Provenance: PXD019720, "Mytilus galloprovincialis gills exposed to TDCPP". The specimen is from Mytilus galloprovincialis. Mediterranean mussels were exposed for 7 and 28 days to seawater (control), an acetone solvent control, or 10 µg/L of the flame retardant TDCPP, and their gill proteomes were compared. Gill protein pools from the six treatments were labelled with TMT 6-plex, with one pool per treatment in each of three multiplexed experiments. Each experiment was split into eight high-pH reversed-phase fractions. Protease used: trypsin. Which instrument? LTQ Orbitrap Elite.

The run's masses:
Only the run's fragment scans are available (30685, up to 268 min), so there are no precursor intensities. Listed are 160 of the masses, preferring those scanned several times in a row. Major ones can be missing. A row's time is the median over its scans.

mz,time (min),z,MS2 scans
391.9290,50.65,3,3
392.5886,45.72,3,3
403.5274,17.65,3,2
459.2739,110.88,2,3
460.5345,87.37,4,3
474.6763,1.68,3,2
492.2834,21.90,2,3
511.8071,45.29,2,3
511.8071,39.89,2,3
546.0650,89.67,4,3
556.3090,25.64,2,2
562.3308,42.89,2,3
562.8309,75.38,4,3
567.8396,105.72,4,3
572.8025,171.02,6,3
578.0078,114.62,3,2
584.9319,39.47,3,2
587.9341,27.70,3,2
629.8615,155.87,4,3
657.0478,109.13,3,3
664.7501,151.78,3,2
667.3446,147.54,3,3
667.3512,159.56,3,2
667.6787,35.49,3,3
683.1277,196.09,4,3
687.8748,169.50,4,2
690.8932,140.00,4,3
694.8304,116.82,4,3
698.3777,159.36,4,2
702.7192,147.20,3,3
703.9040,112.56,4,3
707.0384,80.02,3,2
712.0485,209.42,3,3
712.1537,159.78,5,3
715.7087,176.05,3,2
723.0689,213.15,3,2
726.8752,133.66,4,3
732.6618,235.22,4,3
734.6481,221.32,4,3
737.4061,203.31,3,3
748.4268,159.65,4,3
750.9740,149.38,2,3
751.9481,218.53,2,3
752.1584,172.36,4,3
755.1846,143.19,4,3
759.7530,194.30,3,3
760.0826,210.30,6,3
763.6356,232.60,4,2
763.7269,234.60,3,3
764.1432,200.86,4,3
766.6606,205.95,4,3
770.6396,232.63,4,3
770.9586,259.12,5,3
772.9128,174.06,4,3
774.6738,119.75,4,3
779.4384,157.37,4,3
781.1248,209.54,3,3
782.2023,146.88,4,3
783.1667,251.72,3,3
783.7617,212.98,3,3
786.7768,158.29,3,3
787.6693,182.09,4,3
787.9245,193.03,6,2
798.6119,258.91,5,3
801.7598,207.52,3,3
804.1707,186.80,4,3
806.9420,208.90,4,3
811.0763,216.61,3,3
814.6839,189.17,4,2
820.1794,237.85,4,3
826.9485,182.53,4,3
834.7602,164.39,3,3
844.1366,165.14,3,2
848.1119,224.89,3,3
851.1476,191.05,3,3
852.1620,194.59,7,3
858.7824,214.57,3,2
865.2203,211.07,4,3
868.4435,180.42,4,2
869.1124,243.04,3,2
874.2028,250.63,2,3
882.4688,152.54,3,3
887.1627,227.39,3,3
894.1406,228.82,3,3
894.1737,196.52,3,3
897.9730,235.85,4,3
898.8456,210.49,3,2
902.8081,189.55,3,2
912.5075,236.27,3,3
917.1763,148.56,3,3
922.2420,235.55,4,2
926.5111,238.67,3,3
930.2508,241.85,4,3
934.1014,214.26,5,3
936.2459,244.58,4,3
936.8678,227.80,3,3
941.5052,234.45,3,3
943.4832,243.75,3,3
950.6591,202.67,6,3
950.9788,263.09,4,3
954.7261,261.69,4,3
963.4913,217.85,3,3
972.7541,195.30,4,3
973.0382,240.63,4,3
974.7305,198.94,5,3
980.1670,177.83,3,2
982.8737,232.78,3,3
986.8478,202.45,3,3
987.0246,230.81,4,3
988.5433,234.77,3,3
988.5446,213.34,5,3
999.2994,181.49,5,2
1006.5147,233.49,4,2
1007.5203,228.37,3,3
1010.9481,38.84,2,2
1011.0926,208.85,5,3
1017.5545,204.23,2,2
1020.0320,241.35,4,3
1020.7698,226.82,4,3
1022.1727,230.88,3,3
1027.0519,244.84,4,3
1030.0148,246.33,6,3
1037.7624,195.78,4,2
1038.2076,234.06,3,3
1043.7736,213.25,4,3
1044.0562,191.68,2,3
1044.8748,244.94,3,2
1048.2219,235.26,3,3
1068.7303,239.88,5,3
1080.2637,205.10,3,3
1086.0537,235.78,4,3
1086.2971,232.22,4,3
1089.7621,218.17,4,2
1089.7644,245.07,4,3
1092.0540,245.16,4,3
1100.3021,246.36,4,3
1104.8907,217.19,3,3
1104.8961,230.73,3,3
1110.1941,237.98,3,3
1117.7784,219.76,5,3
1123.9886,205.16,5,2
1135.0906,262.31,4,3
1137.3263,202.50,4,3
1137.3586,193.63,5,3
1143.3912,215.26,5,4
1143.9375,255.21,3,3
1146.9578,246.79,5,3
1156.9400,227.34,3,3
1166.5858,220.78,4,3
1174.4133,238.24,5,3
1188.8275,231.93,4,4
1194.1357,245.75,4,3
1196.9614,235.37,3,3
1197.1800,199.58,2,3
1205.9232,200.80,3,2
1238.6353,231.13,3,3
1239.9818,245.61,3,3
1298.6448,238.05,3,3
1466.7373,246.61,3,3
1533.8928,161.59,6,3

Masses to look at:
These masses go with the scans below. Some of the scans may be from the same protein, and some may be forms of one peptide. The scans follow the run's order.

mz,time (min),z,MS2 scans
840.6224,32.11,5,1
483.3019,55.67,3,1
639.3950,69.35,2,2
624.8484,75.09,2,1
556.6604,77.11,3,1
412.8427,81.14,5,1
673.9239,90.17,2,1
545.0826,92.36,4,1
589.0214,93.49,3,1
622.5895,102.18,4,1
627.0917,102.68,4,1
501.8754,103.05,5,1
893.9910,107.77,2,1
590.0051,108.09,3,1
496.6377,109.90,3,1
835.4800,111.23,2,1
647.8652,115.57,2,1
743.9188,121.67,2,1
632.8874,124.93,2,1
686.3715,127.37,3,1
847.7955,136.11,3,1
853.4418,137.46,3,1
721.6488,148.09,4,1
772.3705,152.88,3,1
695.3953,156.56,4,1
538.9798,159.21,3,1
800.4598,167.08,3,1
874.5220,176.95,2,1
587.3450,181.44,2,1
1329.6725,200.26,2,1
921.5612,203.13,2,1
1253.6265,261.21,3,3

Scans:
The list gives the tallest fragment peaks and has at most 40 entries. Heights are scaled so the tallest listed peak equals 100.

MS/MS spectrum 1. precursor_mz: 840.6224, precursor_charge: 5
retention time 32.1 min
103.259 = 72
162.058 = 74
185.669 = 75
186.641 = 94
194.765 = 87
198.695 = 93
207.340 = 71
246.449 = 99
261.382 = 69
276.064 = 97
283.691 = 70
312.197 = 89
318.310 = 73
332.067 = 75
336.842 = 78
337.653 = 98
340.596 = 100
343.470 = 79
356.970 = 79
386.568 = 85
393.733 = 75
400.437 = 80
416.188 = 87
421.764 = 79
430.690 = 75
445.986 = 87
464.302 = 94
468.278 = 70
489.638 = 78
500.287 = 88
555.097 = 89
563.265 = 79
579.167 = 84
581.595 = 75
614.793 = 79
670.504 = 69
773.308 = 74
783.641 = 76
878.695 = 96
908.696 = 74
Shortlist: no reliable match

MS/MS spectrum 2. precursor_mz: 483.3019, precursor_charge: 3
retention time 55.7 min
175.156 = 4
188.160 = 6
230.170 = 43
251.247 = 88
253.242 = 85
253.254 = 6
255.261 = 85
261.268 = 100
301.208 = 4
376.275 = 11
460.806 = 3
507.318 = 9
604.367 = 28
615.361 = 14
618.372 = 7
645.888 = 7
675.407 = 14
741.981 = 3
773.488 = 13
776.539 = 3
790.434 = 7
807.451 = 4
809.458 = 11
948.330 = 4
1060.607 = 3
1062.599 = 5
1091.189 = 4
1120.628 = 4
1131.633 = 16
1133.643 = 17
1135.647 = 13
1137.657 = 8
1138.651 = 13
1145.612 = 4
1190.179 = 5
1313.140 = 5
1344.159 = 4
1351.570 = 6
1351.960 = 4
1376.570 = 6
Shortlist:
1) [+229.1629]-AK[+229.1629]DAPMK[+229.1629], fairly high
Annotation:
376.275	y1
507.318	y2
604.367	y3
675.407	y4
790.434	y5
301.208	b1
773.488	b3
230.170	whole tag

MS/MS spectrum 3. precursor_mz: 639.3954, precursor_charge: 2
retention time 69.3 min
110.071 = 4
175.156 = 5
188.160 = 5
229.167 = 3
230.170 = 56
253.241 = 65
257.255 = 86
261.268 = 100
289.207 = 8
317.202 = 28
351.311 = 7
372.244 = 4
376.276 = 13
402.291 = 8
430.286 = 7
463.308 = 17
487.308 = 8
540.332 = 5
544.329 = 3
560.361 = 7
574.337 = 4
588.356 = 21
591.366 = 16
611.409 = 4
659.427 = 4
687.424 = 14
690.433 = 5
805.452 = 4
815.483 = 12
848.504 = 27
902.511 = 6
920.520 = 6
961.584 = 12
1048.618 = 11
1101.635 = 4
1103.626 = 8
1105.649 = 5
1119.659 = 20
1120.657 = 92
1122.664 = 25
Shortlist:
1) [+229.1629]-SIGTVQSK[+229.1629], high
Annotation:
376.276	y1
463.308	y2
591.366	y3
690.433	y4
848.504	y6
961.584	y7
317.202	b1
430.286	b2
487.308	b3
588.356	b4
687.424	b5
815.483	b6
902.511	b7
574.337	y3-17
289.207	a1
402.291	a2
560.361	a4
659.427	a5
230.170	whole tag

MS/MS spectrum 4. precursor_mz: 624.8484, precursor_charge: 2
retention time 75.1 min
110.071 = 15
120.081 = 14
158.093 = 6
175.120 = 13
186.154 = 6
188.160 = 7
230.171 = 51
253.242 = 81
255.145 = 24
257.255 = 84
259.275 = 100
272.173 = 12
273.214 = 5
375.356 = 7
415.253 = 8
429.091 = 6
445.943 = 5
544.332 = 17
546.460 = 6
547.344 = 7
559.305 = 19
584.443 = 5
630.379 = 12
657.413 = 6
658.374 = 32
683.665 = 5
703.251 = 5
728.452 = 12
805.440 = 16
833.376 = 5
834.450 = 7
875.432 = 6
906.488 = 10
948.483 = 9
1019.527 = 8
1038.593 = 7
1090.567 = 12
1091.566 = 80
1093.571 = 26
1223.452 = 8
Shortlist:
1) [+229.1629]-ANSGVFTAPR, high
Annotation:
175.120	y1
272.173	y2
834.450	y8
948.483	y9
415.253	b2
559.305	b4
658.374	b5
805.440	b6
906.488	b7
158.093	y1-17
255.145	y2-17
273.214	a1
630.379	a5
120.081	Imm-F
230.171	whole tag

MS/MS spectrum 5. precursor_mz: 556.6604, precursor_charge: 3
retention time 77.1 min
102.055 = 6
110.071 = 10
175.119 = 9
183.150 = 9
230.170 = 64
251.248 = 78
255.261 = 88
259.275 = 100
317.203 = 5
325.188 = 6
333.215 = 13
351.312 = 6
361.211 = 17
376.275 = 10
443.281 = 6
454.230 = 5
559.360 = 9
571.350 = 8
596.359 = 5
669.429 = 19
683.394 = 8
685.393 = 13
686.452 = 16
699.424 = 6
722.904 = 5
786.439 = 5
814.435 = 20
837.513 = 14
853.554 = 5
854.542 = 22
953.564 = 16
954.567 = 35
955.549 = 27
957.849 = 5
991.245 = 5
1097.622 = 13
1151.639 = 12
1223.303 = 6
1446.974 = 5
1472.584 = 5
Shortlist:
1) [+229.1629]-MPINEPAPGK[+229.1629]R, high
Annotation:
175.119	y1
686.452	y4
854.542	y6
1097.622	y8
361.211	b1
571.350	b3
685.393	b4
814.435	b5
669.429	y4-17
837.513	y6-17
333.215	a1
786.439	a5
325.188	internal-PIN
454.230	internal-PINE
102.055	Imm-E
230.170	whole tag

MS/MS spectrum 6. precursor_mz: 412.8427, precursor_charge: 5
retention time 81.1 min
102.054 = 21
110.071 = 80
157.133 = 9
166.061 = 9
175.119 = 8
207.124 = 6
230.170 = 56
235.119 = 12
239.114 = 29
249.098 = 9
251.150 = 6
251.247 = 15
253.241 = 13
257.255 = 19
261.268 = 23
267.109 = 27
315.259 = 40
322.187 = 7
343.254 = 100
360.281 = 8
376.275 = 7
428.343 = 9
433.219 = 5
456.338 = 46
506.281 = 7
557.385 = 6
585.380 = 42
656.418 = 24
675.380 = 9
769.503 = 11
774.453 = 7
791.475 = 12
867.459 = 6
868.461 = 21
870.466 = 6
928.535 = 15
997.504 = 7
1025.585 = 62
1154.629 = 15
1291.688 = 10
Shortlist:
1) [+229.1629]-LIEAIHEPHVC[+57.0215]K[+229.1629]R, high
Annotation:
175.119	y1
791.475	y4
928.535	y5
1025.585	y6
1154.629	y7
1291.688	y8
343.254	b1
456.338	b2
585.380	b3
656.418	b4
769.503	b5
675.380	y3-17
774.453	y4-17
315.259	a1
428.343	a2
557.385	a3
207.124	internal-PH-28
235.119	internal-PH
239.114	internal-HE-28
249.098	internal-HE-18
251.150	internal-IH
267.109	internal-HE
322.187	internal-AIH
102.054	Imm-E
110.071	Imm-H
230.170	whole tag

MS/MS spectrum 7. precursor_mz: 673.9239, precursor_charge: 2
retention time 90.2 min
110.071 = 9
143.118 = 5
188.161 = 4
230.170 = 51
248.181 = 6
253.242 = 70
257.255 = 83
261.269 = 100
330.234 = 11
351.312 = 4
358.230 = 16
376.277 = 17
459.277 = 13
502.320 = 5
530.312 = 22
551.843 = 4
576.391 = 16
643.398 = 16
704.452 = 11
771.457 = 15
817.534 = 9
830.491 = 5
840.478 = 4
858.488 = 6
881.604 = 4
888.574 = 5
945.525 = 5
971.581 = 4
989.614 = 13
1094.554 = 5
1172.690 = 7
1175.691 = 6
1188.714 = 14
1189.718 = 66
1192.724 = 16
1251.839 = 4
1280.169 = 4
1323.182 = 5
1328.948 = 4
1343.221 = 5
Shortlist:
1) [+229.1629]-QTALQSIK[+229.1629], high
Annotation:
376.277	y1
576.391	y3
704.452	y4
817.534	y5
888.574	y6
989.614	y7
358.230	b1
459.277	b2
530.312	b3
643.398	b4
771.457	b5
858.488	b6
971.581	b7
840.478	b6-18
330.234	a1
502.320	a3
830.491	a6
230.170	whole tag

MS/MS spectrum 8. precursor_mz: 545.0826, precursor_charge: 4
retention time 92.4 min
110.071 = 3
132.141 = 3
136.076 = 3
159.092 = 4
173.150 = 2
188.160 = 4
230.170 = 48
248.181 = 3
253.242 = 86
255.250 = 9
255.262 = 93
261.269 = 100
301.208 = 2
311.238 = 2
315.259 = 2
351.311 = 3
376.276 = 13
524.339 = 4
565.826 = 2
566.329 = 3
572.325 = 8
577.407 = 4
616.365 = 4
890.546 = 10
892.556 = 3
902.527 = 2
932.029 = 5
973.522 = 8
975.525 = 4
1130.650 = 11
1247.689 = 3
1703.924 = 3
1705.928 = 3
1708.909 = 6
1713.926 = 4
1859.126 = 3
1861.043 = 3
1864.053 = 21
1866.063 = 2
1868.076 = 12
Shortlist:
1) [+229.1629]-AK[+229.1629]DELDWQK[+229.1629]K[+229.1629], fairly high
Annotation:
376.276	y1
524.339	y4^2
301.208	b1
902.527	b4
1130.650	b6
565.826	b6^2
159.092	Imm-W
230.170	whole tag

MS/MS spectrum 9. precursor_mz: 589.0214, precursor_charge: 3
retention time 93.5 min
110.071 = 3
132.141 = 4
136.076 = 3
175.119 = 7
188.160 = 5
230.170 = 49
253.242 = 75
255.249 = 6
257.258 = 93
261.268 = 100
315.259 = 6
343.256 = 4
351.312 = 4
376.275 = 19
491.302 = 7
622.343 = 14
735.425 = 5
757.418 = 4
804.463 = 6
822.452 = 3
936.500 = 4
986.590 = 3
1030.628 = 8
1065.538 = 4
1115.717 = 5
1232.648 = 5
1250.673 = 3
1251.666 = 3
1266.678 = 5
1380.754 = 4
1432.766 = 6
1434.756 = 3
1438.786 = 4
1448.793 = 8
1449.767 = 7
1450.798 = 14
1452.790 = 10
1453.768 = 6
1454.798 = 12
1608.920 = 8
Shortlist:
1) [+229.1629]-IK[+229.1629]ENSIMDK[+229.1629], fairly high
Annotation:
376.275	y1
491.302	y2
622.343	y3
735.425	y4
822.452	y5
936.500	y6
1065.538	y7
343.256	b1
1030.628	b5
315.259	a1
230.170	whole tag

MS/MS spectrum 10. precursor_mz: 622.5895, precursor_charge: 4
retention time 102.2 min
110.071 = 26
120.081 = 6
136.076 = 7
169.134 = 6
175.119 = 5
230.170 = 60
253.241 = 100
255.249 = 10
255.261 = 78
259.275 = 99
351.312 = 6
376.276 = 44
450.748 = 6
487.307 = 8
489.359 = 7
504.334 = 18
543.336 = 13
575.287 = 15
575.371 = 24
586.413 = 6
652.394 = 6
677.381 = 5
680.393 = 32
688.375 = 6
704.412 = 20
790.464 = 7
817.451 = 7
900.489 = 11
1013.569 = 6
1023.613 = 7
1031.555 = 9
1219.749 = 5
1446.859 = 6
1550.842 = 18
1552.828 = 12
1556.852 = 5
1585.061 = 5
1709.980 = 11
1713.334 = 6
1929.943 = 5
Shortlist:
1) [+229.1629]-EAIHHT[-18.0106]LQQTANDLEAQK[+229.1629], fairly high
Annotation:
376.276	y1
504.334	y2
575.371	y3
704.412	y4
543.336	b3
680.393	b4
817.451	b5
900.489	b6
450.748	b6^2
1013.569	b7
487.307	y2-17
652.394	a4
110.071	Imm-H
230.170	whole tag

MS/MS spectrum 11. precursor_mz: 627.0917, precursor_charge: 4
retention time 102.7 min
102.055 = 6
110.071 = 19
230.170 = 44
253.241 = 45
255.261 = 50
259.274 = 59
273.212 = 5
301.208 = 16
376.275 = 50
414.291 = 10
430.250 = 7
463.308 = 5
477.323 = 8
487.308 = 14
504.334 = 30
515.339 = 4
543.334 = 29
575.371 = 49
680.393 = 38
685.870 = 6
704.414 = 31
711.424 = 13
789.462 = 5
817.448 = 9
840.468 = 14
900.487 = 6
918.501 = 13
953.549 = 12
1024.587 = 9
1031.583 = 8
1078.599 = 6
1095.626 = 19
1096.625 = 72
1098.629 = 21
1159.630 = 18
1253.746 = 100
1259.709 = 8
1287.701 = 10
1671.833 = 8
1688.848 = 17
Compared with scan 10, the neutral mass is about 18.01 Da heavier. The peaks in common include that scan's b3, b4, b5, y1, y2, y3 and y4. Shifted by that mass: that scan's b6 to 918.501, b7 to 1031.583.
Shortlist:
1) [+229.1629]-EAIHHTLQQTANDLEAQK[+229.1629], high
Annotation:
376.275	y1
504.334	y2
575.371	y3
704.414	y4
430.250	b2
543.334	b3
680.393	b4
817.448	b5
918.501	b6
1031.583	b7
1287.701	b9
1688.848	b13
487.308	y2-17
900.487	b6-18
685.870	b10-18^2
1671.833	b13-17
515.339	a3
789.462	a5
1259.709	a9
102.055	Imm-E
110.071	Imm-H
230.170	whole tag

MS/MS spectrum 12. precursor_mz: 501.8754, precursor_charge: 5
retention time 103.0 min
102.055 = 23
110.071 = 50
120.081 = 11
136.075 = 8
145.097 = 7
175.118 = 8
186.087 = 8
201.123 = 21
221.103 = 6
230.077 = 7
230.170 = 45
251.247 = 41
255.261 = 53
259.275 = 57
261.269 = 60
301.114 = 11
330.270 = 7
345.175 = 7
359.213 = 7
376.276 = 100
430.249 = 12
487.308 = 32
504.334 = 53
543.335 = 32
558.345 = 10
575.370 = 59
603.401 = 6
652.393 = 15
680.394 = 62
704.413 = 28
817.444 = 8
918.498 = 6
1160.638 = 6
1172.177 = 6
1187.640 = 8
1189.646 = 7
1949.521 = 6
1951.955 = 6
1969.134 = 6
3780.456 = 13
Same neutral mass as scan 11, at another charge and at about the same time. Recurring here: that scan's b3, b4, b5, b6, y1, y2, y3 and y4.
Shortlist:
1) [+229.1629]-EAIHHTLQQTANDLEAQK[+229.1629], high
Annotation:
376.276	y1
504.334	y2
575.370	y3
704.413	y4
359.213	b1
430.249	b2
543.335	b3
680.394	b4
817.444	b5
918.498	b6
487.308	y2-17
558.345	y3-17
652.393	a4
186.087	internal-AN
230.077	internal-ND
301.114	internal-AND
102.055	Imm-E
110.071	Imm-H
230.170	whole tag

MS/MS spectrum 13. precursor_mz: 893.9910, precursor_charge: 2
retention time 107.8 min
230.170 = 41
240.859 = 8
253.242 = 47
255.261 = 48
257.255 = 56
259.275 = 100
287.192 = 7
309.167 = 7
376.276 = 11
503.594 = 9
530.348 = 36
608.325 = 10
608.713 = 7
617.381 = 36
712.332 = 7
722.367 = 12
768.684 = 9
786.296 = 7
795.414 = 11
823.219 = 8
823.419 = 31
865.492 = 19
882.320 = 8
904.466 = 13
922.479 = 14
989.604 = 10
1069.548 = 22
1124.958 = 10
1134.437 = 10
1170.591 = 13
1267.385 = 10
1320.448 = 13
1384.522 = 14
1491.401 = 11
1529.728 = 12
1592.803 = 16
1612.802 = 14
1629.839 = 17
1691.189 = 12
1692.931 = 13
Shortlist:
1) [+229.1629]-GTYGNTVFTSPGK[+229.1629], high
Annotation:
376.276	y1
530.348	y3
617.381	y4
865.492	y6
287.192	b1
608.325	b4
722.367	b5
823.419	b6
922.479	b7
1069.548	b8
1170.591	b9
904.466	b7-18
795.414	a6
230.170	whole tag

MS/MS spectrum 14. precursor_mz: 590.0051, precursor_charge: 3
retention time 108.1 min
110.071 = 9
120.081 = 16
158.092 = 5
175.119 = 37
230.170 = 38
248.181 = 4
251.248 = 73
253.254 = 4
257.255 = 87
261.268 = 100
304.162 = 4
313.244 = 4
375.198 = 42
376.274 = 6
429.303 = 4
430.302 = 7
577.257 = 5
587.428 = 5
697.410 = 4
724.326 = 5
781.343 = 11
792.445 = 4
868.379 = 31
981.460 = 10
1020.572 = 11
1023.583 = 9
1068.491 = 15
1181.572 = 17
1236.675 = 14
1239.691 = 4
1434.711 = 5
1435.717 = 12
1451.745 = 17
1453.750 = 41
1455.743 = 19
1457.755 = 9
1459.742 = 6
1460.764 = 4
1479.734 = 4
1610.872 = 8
Shortlist:
1) [+229.1629]-K[+229.1629]ISLSGFSDAER, high
Annotation:
175.119	y1
304.162	y2
375.198	y3
577.257	y5
724.326	y6
781.343	y7
868.379	y8
981.460	y9
1068.491	y10
1181.572	y11
587.428	b1
697.410	b9^2
158.092	y1-17
120.081	Imm-F
230.170	whole tag

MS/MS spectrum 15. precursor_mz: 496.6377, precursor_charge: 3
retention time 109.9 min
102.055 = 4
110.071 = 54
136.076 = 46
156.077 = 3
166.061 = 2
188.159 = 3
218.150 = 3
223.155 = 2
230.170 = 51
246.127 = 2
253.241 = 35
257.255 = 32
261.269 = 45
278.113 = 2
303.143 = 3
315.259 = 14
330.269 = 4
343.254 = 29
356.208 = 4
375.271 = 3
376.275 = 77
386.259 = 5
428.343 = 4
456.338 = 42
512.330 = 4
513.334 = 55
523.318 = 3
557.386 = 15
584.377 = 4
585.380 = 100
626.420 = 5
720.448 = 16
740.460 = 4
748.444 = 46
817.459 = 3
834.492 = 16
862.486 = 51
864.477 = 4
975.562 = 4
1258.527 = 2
Shortlist:
1) [+229.1629]-ILEYNLHK[+229.1629], high
Annotation:
376.275	y1
513.334	y2
626.420	y3
740.460	y4
343.254	b1
456.338	b2
585.380	b3
748.444	b4
862.486	b5
975.562	b6
315.259	a1
428.343	a2
557.386	a3
720.448	a4
834.492	a5
278.113	internal-YN
102.055	Imm-E
110.071	Imm-H
136.076	Imm-Y
230.170	whole tag

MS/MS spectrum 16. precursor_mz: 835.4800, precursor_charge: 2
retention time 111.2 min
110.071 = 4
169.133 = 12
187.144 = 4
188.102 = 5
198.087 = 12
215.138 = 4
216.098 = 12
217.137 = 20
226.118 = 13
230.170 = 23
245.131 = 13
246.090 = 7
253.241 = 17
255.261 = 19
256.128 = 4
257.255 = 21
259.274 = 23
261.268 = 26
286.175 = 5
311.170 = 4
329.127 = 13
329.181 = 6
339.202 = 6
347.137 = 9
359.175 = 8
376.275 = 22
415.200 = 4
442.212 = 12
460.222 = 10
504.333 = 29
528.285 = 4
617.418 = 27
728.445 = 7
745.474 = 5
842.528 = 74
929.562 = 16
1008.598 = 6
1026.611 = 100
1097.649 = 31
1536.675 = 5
Shortlist:
1) LMNTLAPSPQLQK[+229.1629], high
Annotation:
376.275	y1
504.333	y2
617.418	y3
745.474	y4
842.528	y5
929.562	y6
1026.611	y7
1097.649	y8
245.131	b2
359.175	b3
460.222	b4
728.445	y4-17
1008.598	y7-18
442.212	b4-18
217.137	a2
187.144	internal-TL-28
188.102	internal-NT-28
198.087	internal-NT-18
215.138	internal-TL
216.098	internal-NT
226.118	internal-PQ
246.090	internal-MN
256.128	internal-APS
286.175	internal-TLA
311.170	internal-NTL-18
329.127	internal-MNT-18
329.181	internal-NTL
339.202	internal-PQL
347.137	internal-MNT
230.170	whole tag

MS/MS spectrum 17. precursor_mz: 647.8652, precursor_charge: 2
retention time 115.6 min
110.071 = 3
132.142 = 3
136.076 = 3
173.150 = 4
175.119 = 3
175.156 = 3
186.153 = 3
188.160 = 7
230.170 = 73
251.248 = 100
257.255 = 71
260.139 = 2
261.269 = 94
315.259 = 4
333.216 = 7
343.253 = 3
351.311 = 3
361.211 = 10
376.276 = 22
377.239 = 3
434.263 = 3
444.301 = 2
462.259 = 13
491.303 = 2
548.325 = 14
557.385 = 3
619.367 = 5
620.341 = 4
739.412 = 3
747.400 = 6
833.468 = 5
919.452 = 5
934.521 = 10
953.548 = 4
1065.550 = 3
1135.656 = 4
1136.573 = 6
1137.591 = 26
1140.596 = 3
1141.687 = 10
Shortlist:
1) [+229.1629]-MTWVGDK[+229.1629], fairly high
Annotation:
376.276	y1
491.303	y2
548.325	y3
833.468	y5
934.521	y6
361.211	b1
462.259	b2
747.400	b4
919.452	b6
333.216	a1
434.263	a2
620.341	a3
230.170	whole tag

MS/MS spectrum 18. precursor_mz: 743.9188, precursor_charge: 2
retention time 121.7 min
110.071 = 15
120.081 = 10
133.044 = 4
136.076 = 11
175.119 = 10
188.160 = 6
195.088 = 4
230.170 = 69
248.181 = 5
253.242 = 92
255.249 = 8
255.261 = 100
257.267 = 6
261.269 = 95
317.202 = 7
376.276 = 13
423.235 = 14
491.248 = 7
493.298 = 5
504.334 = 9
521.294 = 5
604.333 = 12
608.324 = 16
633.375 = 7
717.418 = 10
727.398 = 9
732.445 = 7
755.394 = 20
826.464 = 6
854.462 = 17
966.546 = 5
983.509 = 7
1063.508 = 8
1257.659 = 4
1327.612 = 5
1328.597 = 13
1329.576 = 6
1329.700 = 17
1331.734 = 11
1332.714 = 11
Shortlist:
1) [+229.1629]-SGFSFVEQK[+229.1629], high
Annotation:
376.276	y1
504.334	y2
633.375	y3
732.445	y4
966.546	y6
317.202	b1
521.294	b3
608.324	b4
755.394	b5
854.462	b6
983.509	b7
493.298	a3
727.398	a5
826.464	a6
120.081	Imm-F
230.170	whole tag

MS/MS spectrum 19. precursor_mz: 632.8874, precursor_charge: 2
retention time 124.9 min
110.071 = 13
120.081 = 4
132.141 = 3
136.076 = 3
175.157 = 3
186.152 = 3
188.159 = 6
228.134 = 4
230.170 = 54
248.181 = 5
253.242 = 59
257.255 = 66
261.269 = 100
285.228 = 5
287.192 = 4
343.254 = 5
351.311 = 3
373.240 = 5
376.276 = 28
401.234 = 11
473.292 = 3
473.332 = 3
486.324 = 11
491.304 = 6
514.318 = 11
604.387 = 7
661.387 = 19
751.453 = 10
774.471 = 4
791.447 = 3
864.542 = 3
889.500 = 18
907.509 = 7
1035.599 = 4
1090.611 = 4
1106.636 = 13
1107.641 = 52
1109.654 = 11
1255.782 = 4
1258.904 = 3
Shortlist:
1) [+229.1629]-GNLFLDK[+229.1629], low
2) [+229.1629]-GNLFIDK[+229.1629], low
Mass alone cannot separate the I and L versions.
Annotation for the leading candidate:
376.276	y1
491.304	y2
604.387	y3
751.453	y4
864.542	y5
287.192	b1
401.234	b2
514.318	b3
661.387	b4
774.471	b5
889.500	b6
473.292	y2-18
373.240	a2
486.324	a3
120.081	Imm-F
230.170	whole tag

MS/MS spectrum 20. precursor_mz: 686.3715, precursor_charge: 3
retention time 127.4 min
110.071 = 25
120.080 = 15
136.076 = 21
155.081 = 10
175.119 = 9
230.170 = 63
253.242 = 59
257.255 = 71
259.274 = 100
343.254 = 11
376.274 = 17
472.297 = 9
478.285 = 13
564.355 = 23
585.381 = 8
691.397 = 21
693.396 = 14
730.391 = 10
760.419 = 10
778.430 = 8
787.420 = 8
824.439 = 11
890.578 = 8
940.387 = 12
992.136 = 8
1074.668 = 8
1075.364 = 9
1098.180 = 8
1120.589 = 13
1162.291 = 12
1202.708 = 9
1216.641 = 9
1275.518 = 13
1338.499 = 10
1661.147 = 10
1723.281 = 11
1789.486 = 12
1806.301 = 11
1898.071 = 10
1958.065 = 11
Shortlist:
1) [+229.1629]-TFVNSPSGTLMESTK[+229.1629], high
Annotation:
376.274	y1
564.355	y3
693.396	y4
824.439	y5
478.285	b2
691.397	b4
778.430	b5
1120.589	b9
760.419	b5-18
1216.641	b10-17
120.080	Imm-F
230.170	whole tag

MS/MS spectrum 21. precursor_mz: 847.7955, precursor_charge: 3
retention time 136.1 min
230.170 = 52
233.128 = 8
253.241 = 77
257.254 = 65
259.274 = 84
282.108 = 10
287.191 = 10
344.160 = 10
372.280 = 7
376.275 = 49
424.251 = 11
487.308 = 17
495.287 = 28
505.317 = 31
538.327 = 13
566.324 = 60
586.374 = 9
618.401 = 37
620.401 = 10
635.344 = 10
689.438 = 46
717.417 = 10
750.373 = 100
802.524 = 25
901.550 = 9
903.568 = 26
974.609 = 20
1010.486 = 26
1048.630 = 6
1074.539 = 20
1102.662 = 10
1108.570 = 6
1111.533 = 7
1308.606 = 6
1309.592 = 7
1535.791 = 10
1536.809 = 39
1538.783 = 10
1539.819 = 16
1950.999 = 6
Shortlist:
1) [+229.1629]-GHAAS[-18.0106]DPYTAGSLQATLALEK[+229.1629], medium
2) [+229.1629]-GHAASD[-18.0106]PYTAGSLQATLALEK[+229.1629], very low
Same sequence; the site is what is uncertain.
Annotation for the leading candidate:
376.275	y1
505.317	y2
618.401	y3
689.438	y4
802.524	y5
903.568	y6
974.609	y7
1102.662	y8
287.191	b1
424.251	b2
495.287	b3
566.324	b4
635.344	b5
750.373	b6
1010.486	b8
1111.533	b9
487.308	y2-18
1308.606	b12-18
1074.539	b20-18^2
538.327	a4
282.108	internal-S[-18.0106]DP
230.170	whole tag

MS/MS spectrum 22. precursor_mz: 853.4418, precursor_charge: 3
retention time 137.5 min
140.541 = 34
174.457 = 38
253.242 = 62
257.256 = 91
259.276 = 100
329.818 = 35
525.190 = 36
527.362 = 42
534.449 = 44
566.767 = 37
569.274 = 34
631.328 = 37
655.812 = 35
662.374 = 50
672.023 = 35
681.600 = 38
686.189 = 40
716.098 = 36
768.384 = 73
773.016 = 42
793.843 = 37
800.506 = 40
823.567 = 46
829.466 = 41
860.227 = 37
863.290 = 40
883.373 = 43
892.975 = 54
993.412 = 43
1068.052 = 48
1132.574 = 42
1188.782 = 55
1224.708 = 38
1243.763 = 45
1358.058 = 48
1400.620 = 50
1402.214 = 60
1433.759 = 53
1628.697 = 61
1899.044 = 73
Shortlist: unknown

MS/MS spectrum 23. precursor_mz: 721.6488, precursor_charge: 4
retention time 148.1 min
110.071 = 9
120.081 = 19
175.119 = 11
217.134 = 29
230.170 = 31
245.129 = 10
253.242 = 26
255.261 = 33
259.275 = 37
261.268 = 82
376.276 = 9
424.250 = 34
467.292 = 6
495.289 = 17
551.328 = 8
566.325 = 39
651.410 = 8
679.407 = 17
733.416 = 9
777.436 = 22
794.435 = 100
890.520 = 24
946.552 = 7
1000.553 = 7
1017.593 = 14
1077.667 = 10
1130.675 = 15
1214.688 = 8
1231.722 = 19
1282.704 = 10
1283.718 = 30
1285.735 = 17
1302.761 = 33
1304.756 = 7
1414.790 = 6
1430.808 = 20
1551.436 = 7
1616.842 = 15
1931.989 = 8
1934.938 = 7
Shortlist:
1) [+229.1629]-GHAALDPFASGSLQATLALEK[+229.1629]GDR, high
Annotation:
175.119	y1
946.552	y6
1017.593	y7
1130.675	y8
1231.722	y9
1302.761	y10
1430.808	y11
424.250	b2
495.289	b3
566.325	b4
679.407	b5
794.435	b6
1000.553	y7-17
1214.688	y9-17
1285.735	y10-17
467.292	a3
651.410	a5
217.134	internal-PF-28
245.129	internal-PF
110.071	Imm-H
120.081	Imm-F
230.170	whole tag

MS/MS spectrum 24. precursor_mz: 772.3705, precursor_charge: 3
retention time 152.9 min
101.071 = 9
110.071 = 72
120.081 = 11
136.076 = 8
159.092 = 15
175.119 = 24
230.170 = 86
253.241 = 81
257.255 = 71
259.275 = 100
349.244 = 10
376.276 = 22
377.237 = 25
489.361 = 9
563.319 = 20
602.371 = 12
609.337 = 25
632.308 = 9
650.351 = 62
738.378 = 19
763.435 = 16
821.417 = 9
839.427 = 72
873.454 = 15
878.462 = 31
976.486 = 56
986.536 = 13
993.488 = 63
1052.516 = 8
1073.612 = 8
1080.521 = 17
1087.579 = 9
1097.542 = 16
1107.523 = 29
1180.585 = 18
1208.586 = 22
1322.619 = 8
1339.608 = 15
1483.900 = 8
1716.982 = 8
Shortlist:
1) [+229.1629]-FWSIDDSQMHTEYSALR, high
Annotation:
175.119	y1
609.337	y5
738.378	y6
839.427	y7
976.486	y8
1107.523	y9
1322.619	y11
377.237	b1
563.319	b2
650.351	b3
763.435	b4
878.462	b5
993.488	b6
1080.521	b7
1208.586	b8
821.417	y7-18
349.244	a1
1180.585	a8
101.071	Imm-Q
110.071	Imm-H
120.081	Imm-F
136.076	Imm-Y
159.092	Imm-W
230.170	whole tag

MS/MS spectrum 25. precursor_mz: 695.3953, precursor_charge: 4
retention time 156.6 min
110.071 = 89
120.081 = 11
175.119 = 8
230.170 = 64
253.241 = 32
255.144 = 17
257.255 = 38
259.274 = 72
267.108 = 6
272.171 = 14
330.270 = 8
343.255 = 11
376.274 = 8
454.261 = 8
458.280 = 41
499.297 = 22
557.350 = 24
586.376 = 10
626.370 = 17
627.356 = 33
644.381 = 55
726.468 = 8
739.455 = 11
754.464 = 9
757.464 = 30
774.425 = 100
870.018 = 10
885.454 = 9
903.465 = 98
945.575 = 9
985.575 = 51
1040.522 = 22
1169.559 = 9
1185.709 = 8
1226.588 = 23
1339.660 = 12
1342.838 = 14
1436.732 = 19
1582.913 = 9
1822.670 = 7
Shortlist:
1) [+229.1629]-LDVSILDK[+229.1629]PLGEHEFQVQPR, high
Annotation:
175.119	y1
272.171	y2
499.297	y4
627.356	y5
774.425	y6
903.465	y7
1040.522	y8
1169.559	y9
1226.588	y10
1339.660	y11
1436.732	y12
343.255	b1
458.280	b2
557.350	b3
644.381	b4
757.464	b5
985.575	b7
1342.838	b8
870.018	b12^2
255.144	y2-17
885.454	y7-18
626.370	b4-18
739.455	b5-18
267.108	internal-EH
586.376	internal-LDK[+229.1629]
110.071	Imm-H
120.081	Imm-F
230.170	whole tag

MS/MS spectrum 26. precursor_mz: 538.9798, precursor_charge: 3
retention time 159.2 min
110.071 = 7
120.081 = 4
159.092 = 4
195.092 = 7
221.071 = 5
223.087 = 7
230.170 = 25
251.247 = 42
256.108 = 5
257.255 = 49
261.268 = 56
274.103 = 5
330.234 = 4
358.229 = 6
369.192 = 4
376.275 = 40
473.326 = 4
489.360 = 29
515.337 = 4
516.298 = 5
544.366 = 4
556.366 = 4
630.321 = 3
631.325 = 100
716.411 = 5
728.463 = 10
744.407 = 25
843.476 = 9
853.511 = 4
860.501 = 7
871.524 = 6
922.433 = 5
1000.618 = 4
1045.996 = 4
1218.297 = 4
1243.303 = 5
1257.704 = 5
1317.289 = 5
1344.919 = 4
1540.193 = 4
Shortlist: no reliable match

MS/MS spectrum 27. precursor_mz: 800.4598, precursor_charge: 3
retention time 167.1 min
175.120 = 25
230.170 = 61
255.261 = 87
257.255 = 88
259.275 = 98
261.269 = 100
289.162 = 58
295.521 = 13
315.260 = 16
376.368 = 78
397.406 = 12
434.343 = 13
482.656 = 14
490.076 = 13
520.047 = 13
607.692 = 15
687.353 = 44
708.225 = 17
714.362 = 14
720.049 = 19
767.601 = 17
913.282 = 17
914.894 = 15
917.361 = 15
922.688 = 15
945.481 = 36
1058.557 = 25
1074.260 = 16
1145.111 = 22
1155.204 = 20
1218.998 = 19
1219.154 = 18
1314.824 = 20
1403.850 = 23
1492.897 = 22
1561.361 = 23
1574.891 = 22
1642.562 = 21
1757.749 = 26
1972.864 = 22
Shortlist:
1) [+229.1629]-INDDLALK[+229.1629]INSLNLDNR, fairly high
Annotation:
175.120	y1
289.162	y2
945.481	y8
1058.557	y9
687.353	b4
315.260	a1
230.170	whole tag

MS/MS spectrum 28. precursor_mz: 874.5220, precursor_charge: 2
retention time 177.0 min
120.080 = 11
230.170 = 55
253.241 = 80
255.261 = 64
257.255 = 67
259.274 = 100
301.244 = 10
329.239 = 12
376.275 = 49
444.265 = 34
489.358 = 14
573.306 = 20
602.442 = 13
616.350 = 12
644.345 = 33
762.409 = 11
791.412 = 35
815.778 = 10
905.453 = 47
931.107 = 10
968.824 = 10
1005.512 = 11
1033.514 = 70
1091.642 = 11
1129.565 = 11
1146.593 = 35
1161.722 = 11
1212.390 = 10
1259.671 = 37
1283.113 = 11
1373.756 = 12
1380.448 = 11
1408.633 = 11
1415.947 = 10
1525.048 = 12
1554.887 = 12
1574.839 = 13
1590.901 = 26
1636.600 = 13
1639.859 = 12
Shortlist:
1) [+229.1629]-VDEAFNQLLIK[+229.1629], high
Annotation:
376.275	y1
489.358	y2
602.442	y3
329.239	b1
444.265	b2
573.306	b3
644.345	b4
791.412	b5
905.453	b6
1033.514	b7
1146.593	b8
1259.671	b9
1129.565	b8-17
301.244	a1
616.350	a4
1005.512	a7
120.080	Imm-F
230.170	whole tag

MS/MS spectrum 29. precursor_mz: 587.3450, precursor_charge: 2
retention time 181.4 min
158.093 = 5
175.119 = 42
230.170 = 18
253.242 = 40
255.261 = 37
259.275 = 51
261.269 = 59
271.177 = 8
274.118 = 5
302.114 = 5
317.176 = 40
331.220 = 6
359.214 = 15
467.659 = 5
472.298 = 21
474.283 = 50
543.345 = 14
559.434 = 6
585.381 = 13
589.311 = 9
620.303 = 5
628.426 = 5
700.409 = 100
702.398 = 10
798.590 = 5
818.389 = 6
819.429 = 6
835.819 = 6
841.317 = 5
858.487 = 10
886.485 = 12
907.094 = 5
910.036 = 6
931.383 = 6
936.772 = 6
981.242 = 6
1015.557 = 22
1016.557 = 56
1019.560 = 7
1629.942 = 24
Shortlist:
1) [+229.1629]-ELLDWLR, fairly high
Annotation:
175.119	y1
474.283	y3
589.311	y4
702.398	y5
359.214	b1
472.298	b2
585.381	b3
700.409	b4
886.485	b5
158.093	y1-17
271.177	y2-17
331.220	a1
230.170	whole tag

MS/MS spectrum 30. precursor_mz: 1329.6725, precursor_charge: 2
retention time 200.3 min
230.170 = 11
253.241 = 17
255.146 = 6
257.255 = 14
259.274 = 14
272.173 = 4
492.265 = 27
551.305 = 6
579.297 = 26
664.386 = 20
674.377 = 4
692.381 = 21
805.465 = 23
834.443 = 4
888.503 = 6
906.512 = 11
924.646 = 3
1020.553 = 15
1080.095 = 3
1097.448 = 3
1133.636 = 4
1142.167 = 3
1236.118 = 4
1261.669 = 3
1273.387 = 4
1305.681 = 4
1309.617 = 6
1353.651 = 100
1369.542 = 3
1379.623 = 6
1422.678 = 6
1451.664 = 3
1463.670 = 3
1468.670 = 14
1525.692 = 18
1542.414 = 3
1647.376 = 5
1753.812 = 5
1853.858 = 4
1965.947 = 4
Shortlist:
1) [+229.1629]-FDSILTNIGN[+0.9840]GYNANSGVFTAPR, high
Annotation:
272.173	y2
834.443	y8
1353.651	y13
1468.670	y14
1525.692	y15
1853.858	y18
492.265	b2
579.297	b3
692.381	b4
805.465	b5
906.512	b6
1020.553	b7
1133.636	b8
1305.681	b10
255.146	y2-17
1451.664	y14-17
674.377	b4-18
888.503	b6-18
551.305	a3
664.386	a4
230.170	whole tag

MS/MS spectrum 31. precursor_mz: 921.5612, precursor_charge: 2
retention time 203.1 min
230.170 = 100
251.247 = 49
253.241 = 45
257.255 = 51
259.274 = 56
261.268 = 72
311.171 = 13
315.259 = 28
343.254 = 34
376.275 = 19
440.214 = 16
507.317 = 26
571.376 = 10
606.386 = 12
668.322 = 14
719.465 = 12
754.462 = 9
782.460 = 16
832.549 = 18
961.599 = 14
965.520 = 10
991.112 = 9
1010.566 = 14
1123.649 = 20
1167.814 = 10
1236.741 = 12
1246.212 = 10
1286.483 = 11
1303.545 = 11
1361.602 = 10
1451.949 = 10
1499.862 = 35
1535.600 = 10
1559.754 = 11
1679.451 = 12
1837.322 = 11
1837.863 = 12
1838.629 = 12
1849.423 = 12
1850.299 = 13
Shortlist:
1) [+229.1629]-LPVNEVELLVMK[+229.1629], high
Annotation:
376.275	y1
507.317	y2
606.386	y3
719.465	y4
832.549	y5
961.599	y6
1499.862	y11
343.254	b1
782.460	b5
1010.566	b7
1123.649	b8
1236.741	b9
315.259	a1
754.462	a5
311.171	internal-PVN
440.214	internal-PVNE
668.322	internal-PVNEVE
230.170	whole tag

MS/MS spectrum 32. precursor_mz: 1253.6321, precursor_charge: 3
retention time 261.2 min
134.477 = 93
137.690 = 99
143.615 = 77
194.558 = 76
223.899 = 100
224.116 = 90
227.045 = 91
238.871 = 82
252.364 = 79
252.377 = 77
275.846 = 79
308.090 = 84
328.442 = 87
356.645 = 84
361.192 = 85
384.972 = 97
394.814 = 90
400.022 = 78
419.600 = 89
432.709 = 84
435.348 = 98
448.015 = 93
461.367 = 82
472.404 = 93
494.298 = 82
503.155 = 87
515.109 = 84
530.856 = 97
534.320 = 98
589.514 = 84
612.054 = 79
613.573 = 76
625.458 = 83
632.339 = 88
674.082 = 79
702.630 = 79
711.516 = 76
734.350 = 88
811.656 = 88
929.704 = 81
Shortlist: unidentified

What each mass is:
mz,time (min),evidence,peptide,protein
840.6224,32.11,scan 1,unknown,-
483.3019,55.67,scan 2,[+229.1629]-AK[+229.1629]DAPMK[+229.1629],Tektin (A0A8B6CY60)
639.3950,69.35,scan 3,[+229.1629]-SIGTVQSK[+229.1629],Integrin alpha 8 (A0A8B6HS10)
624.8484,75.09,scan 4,[+229.1629]-ANSGVFTAPR,MgC1q8
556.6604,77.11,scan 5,[+229.1629]-MPINEPAPGK[+229.1629]R,4-hydroxyphenylpyruvate dioxygenase (A0A8B6BF89)
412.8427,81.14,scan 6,[+229.1629]-LIEAIHEPHVC[+57.0215]K[+229.1629]R,CCHC-type domain-containing protein (A0A8B6F950)
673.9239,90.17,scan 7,[+229.1629]-QTALQSIK[+229.1629],Dystonin (A0A8B6H9N8)
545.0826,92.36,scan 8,[+229.1629]-AK[+229.1629]DELDWQK[+229.1629]K[+229.1629],Tektin (A0A8B6CY60)
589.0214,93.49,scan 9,[+229.1629]-IK[+229.1629]ENSIMDK[+229.1629],PDZ domain-containing protein GIPC (A0A8B6EDJ9)
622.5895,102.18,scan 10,[+229.1629]-EAIHHT[-18.0106]LQQTANDLEAQK[+229.1629],Tektin (A0A8B6CY60)
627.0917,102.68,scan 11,[+229.1629]-EAIHHTLQQTANDLEAQK[+229.1629],Tektin (A0A8B6CY60)
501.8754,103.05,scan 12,[+229.1629]-EAIHHTLQQTANDLEAQK[+229.1629],Tektin (A0A8B6CY60)
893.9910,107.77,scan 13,[+229.1629]-GTYGNTVFTSPGK[+229.1629],Uncharacterized protein (A0A8B6ENC1)
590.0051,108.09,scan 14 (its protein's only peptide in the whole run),[+229.1629]-K[+229.1629]ISLSGFSDAER,SAP domain-containing ribonucleoprotein (A0A8B6HJ30) (rests on one peptide)
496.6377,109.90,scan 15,[+229.1629]-ILEYNLHK[+229.1629],CCHC-type domain-containing protein (A0A8B6F950)
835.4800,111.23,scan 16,LMNTLAPSPQLQK[+229.1629],Transgelin (A0A8B6CWL2)
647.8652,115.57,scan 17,[+229.1629]-MTWVGDK[+229.1629],Uncharacterized protein (A0A8B6D982)
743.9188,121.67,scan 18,[+229.1629]-SGFSFVEQK[+229.1629],PDZ domain-containing protein GIPC (A0A8B6EDJ9)
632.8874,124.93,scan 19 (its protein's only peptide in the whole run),[+229.1629]-GNLFLDK[+229.1629] (I or L uncertain),Peptidase M13 N-terminal domain-containing protein (A0A8B6CPP2) (rests on one peptide)
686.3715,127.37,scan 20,[+229.1629]-TFVNSPSGTLMESTK[+229.1629],Uncharacterized protein (A0A8B6ENC1)
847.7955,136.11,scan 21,[+229.1629]-GHAAS[-18.0106]DPYTAGSLQATLALEK[+229.1629] (site uncertain),MgC1q8
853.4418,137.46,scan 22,unknown,-
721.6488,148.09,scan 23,[+229.1629]-GHAALDPFASGSLQATLALEK[+229.1629]GDR,a variant or close relative of MgC1q8
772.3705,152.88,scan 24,[+229.1629]-FWSIDDSQMHTEYSALR,4-hydroxyphenylpyruvate dioxygenase (A0A8B6BF89)
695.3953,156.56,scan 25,[+229.1629]-LDVSILDK[+229.1629]PLGEHEFQVQPR,Uncharacterized protein (A0A8B6ENC1)
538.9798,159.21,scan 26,unknown,-
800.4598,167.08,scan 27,[+229.1629]-INDDLALK[+229.1629]INSLNLDNR,Tektin (A0A8B6CY60)
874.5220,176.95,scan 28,[+229.1629]-VDEAFNQLLIK[+229.1629],Uncharacterized protein (A0A8B6D982)
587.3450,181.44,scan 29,[+229.1629]-ELLDWLR,Dystonin (A0A8B6H9N8)
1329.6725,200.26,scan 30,[+229.1629]-FDSILTNIGN[+0.9840]GYNANSGVFTAPR,MgC1q8
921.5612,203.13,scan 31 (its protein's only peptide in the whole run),[+229.1629]-LPVNEVELLVMK[+229.1629],26S proteasome non-ATPase regulatory subunit 13 (A0A8B6FUG8) (rests on one peptide)
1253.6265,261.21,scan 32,unknown,-

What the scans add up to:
- Scans 2, 8, 10, 11, 12 and 27: 4 peptides of Tektin (MGAL_10B039022, A0A8B6CY60). These scans cover residues 240-257, 274-283, 305-311 and 372-388 of its 422 residues.
- Scans 4, 21, 23 and 30: 4 peptides of Putative C1q domain containing protein MgC1q8 (MgC1q8, F0V445) or of its close relatives.
- Scans 5 and 24: 2 peptides of 4-hydroxyphenylpyruvate dioxygenase (MGAL_10B086676, A0A8B6BF89). These scans cover residues 125-141 and 154-164 of its 297 residues.
- Scans 6 and 15: 2 peptides of CCHC-type domain-containing protein (MGAL_10B061343, A0A8B6F950). These scans cover residues 83-103 of its 544 residues.
- Scans 7 and 29: 2 peptides of Dystonin (MGAL_10B005240, A0A8B6H9N8). These scans cover residues 3896-3903 and 4509-4515 of its 5335 residues.
- Scans 9 and 18: 2 peptides of PDZ domain-containing protein GIPC (MGAL_10B080957, A0A8B6EDJ9). These scans cover residues 167-175 and 224-232 of its 350 residues.
- Scans 13, 20 and 25: 3 peptides of Uncharacterized protein (MGAL_10B009204, A0A8B6ENC1). These scans cover residues 453-472, 512-526 and 534-546 of its 691 residues.
- Scans 17 and 28: 2 peptides of Uncharacterized protein (MGAL_10B071818, A0A8B6D982). These scans cover residues 264-274 and 347-353 of its 580 residues.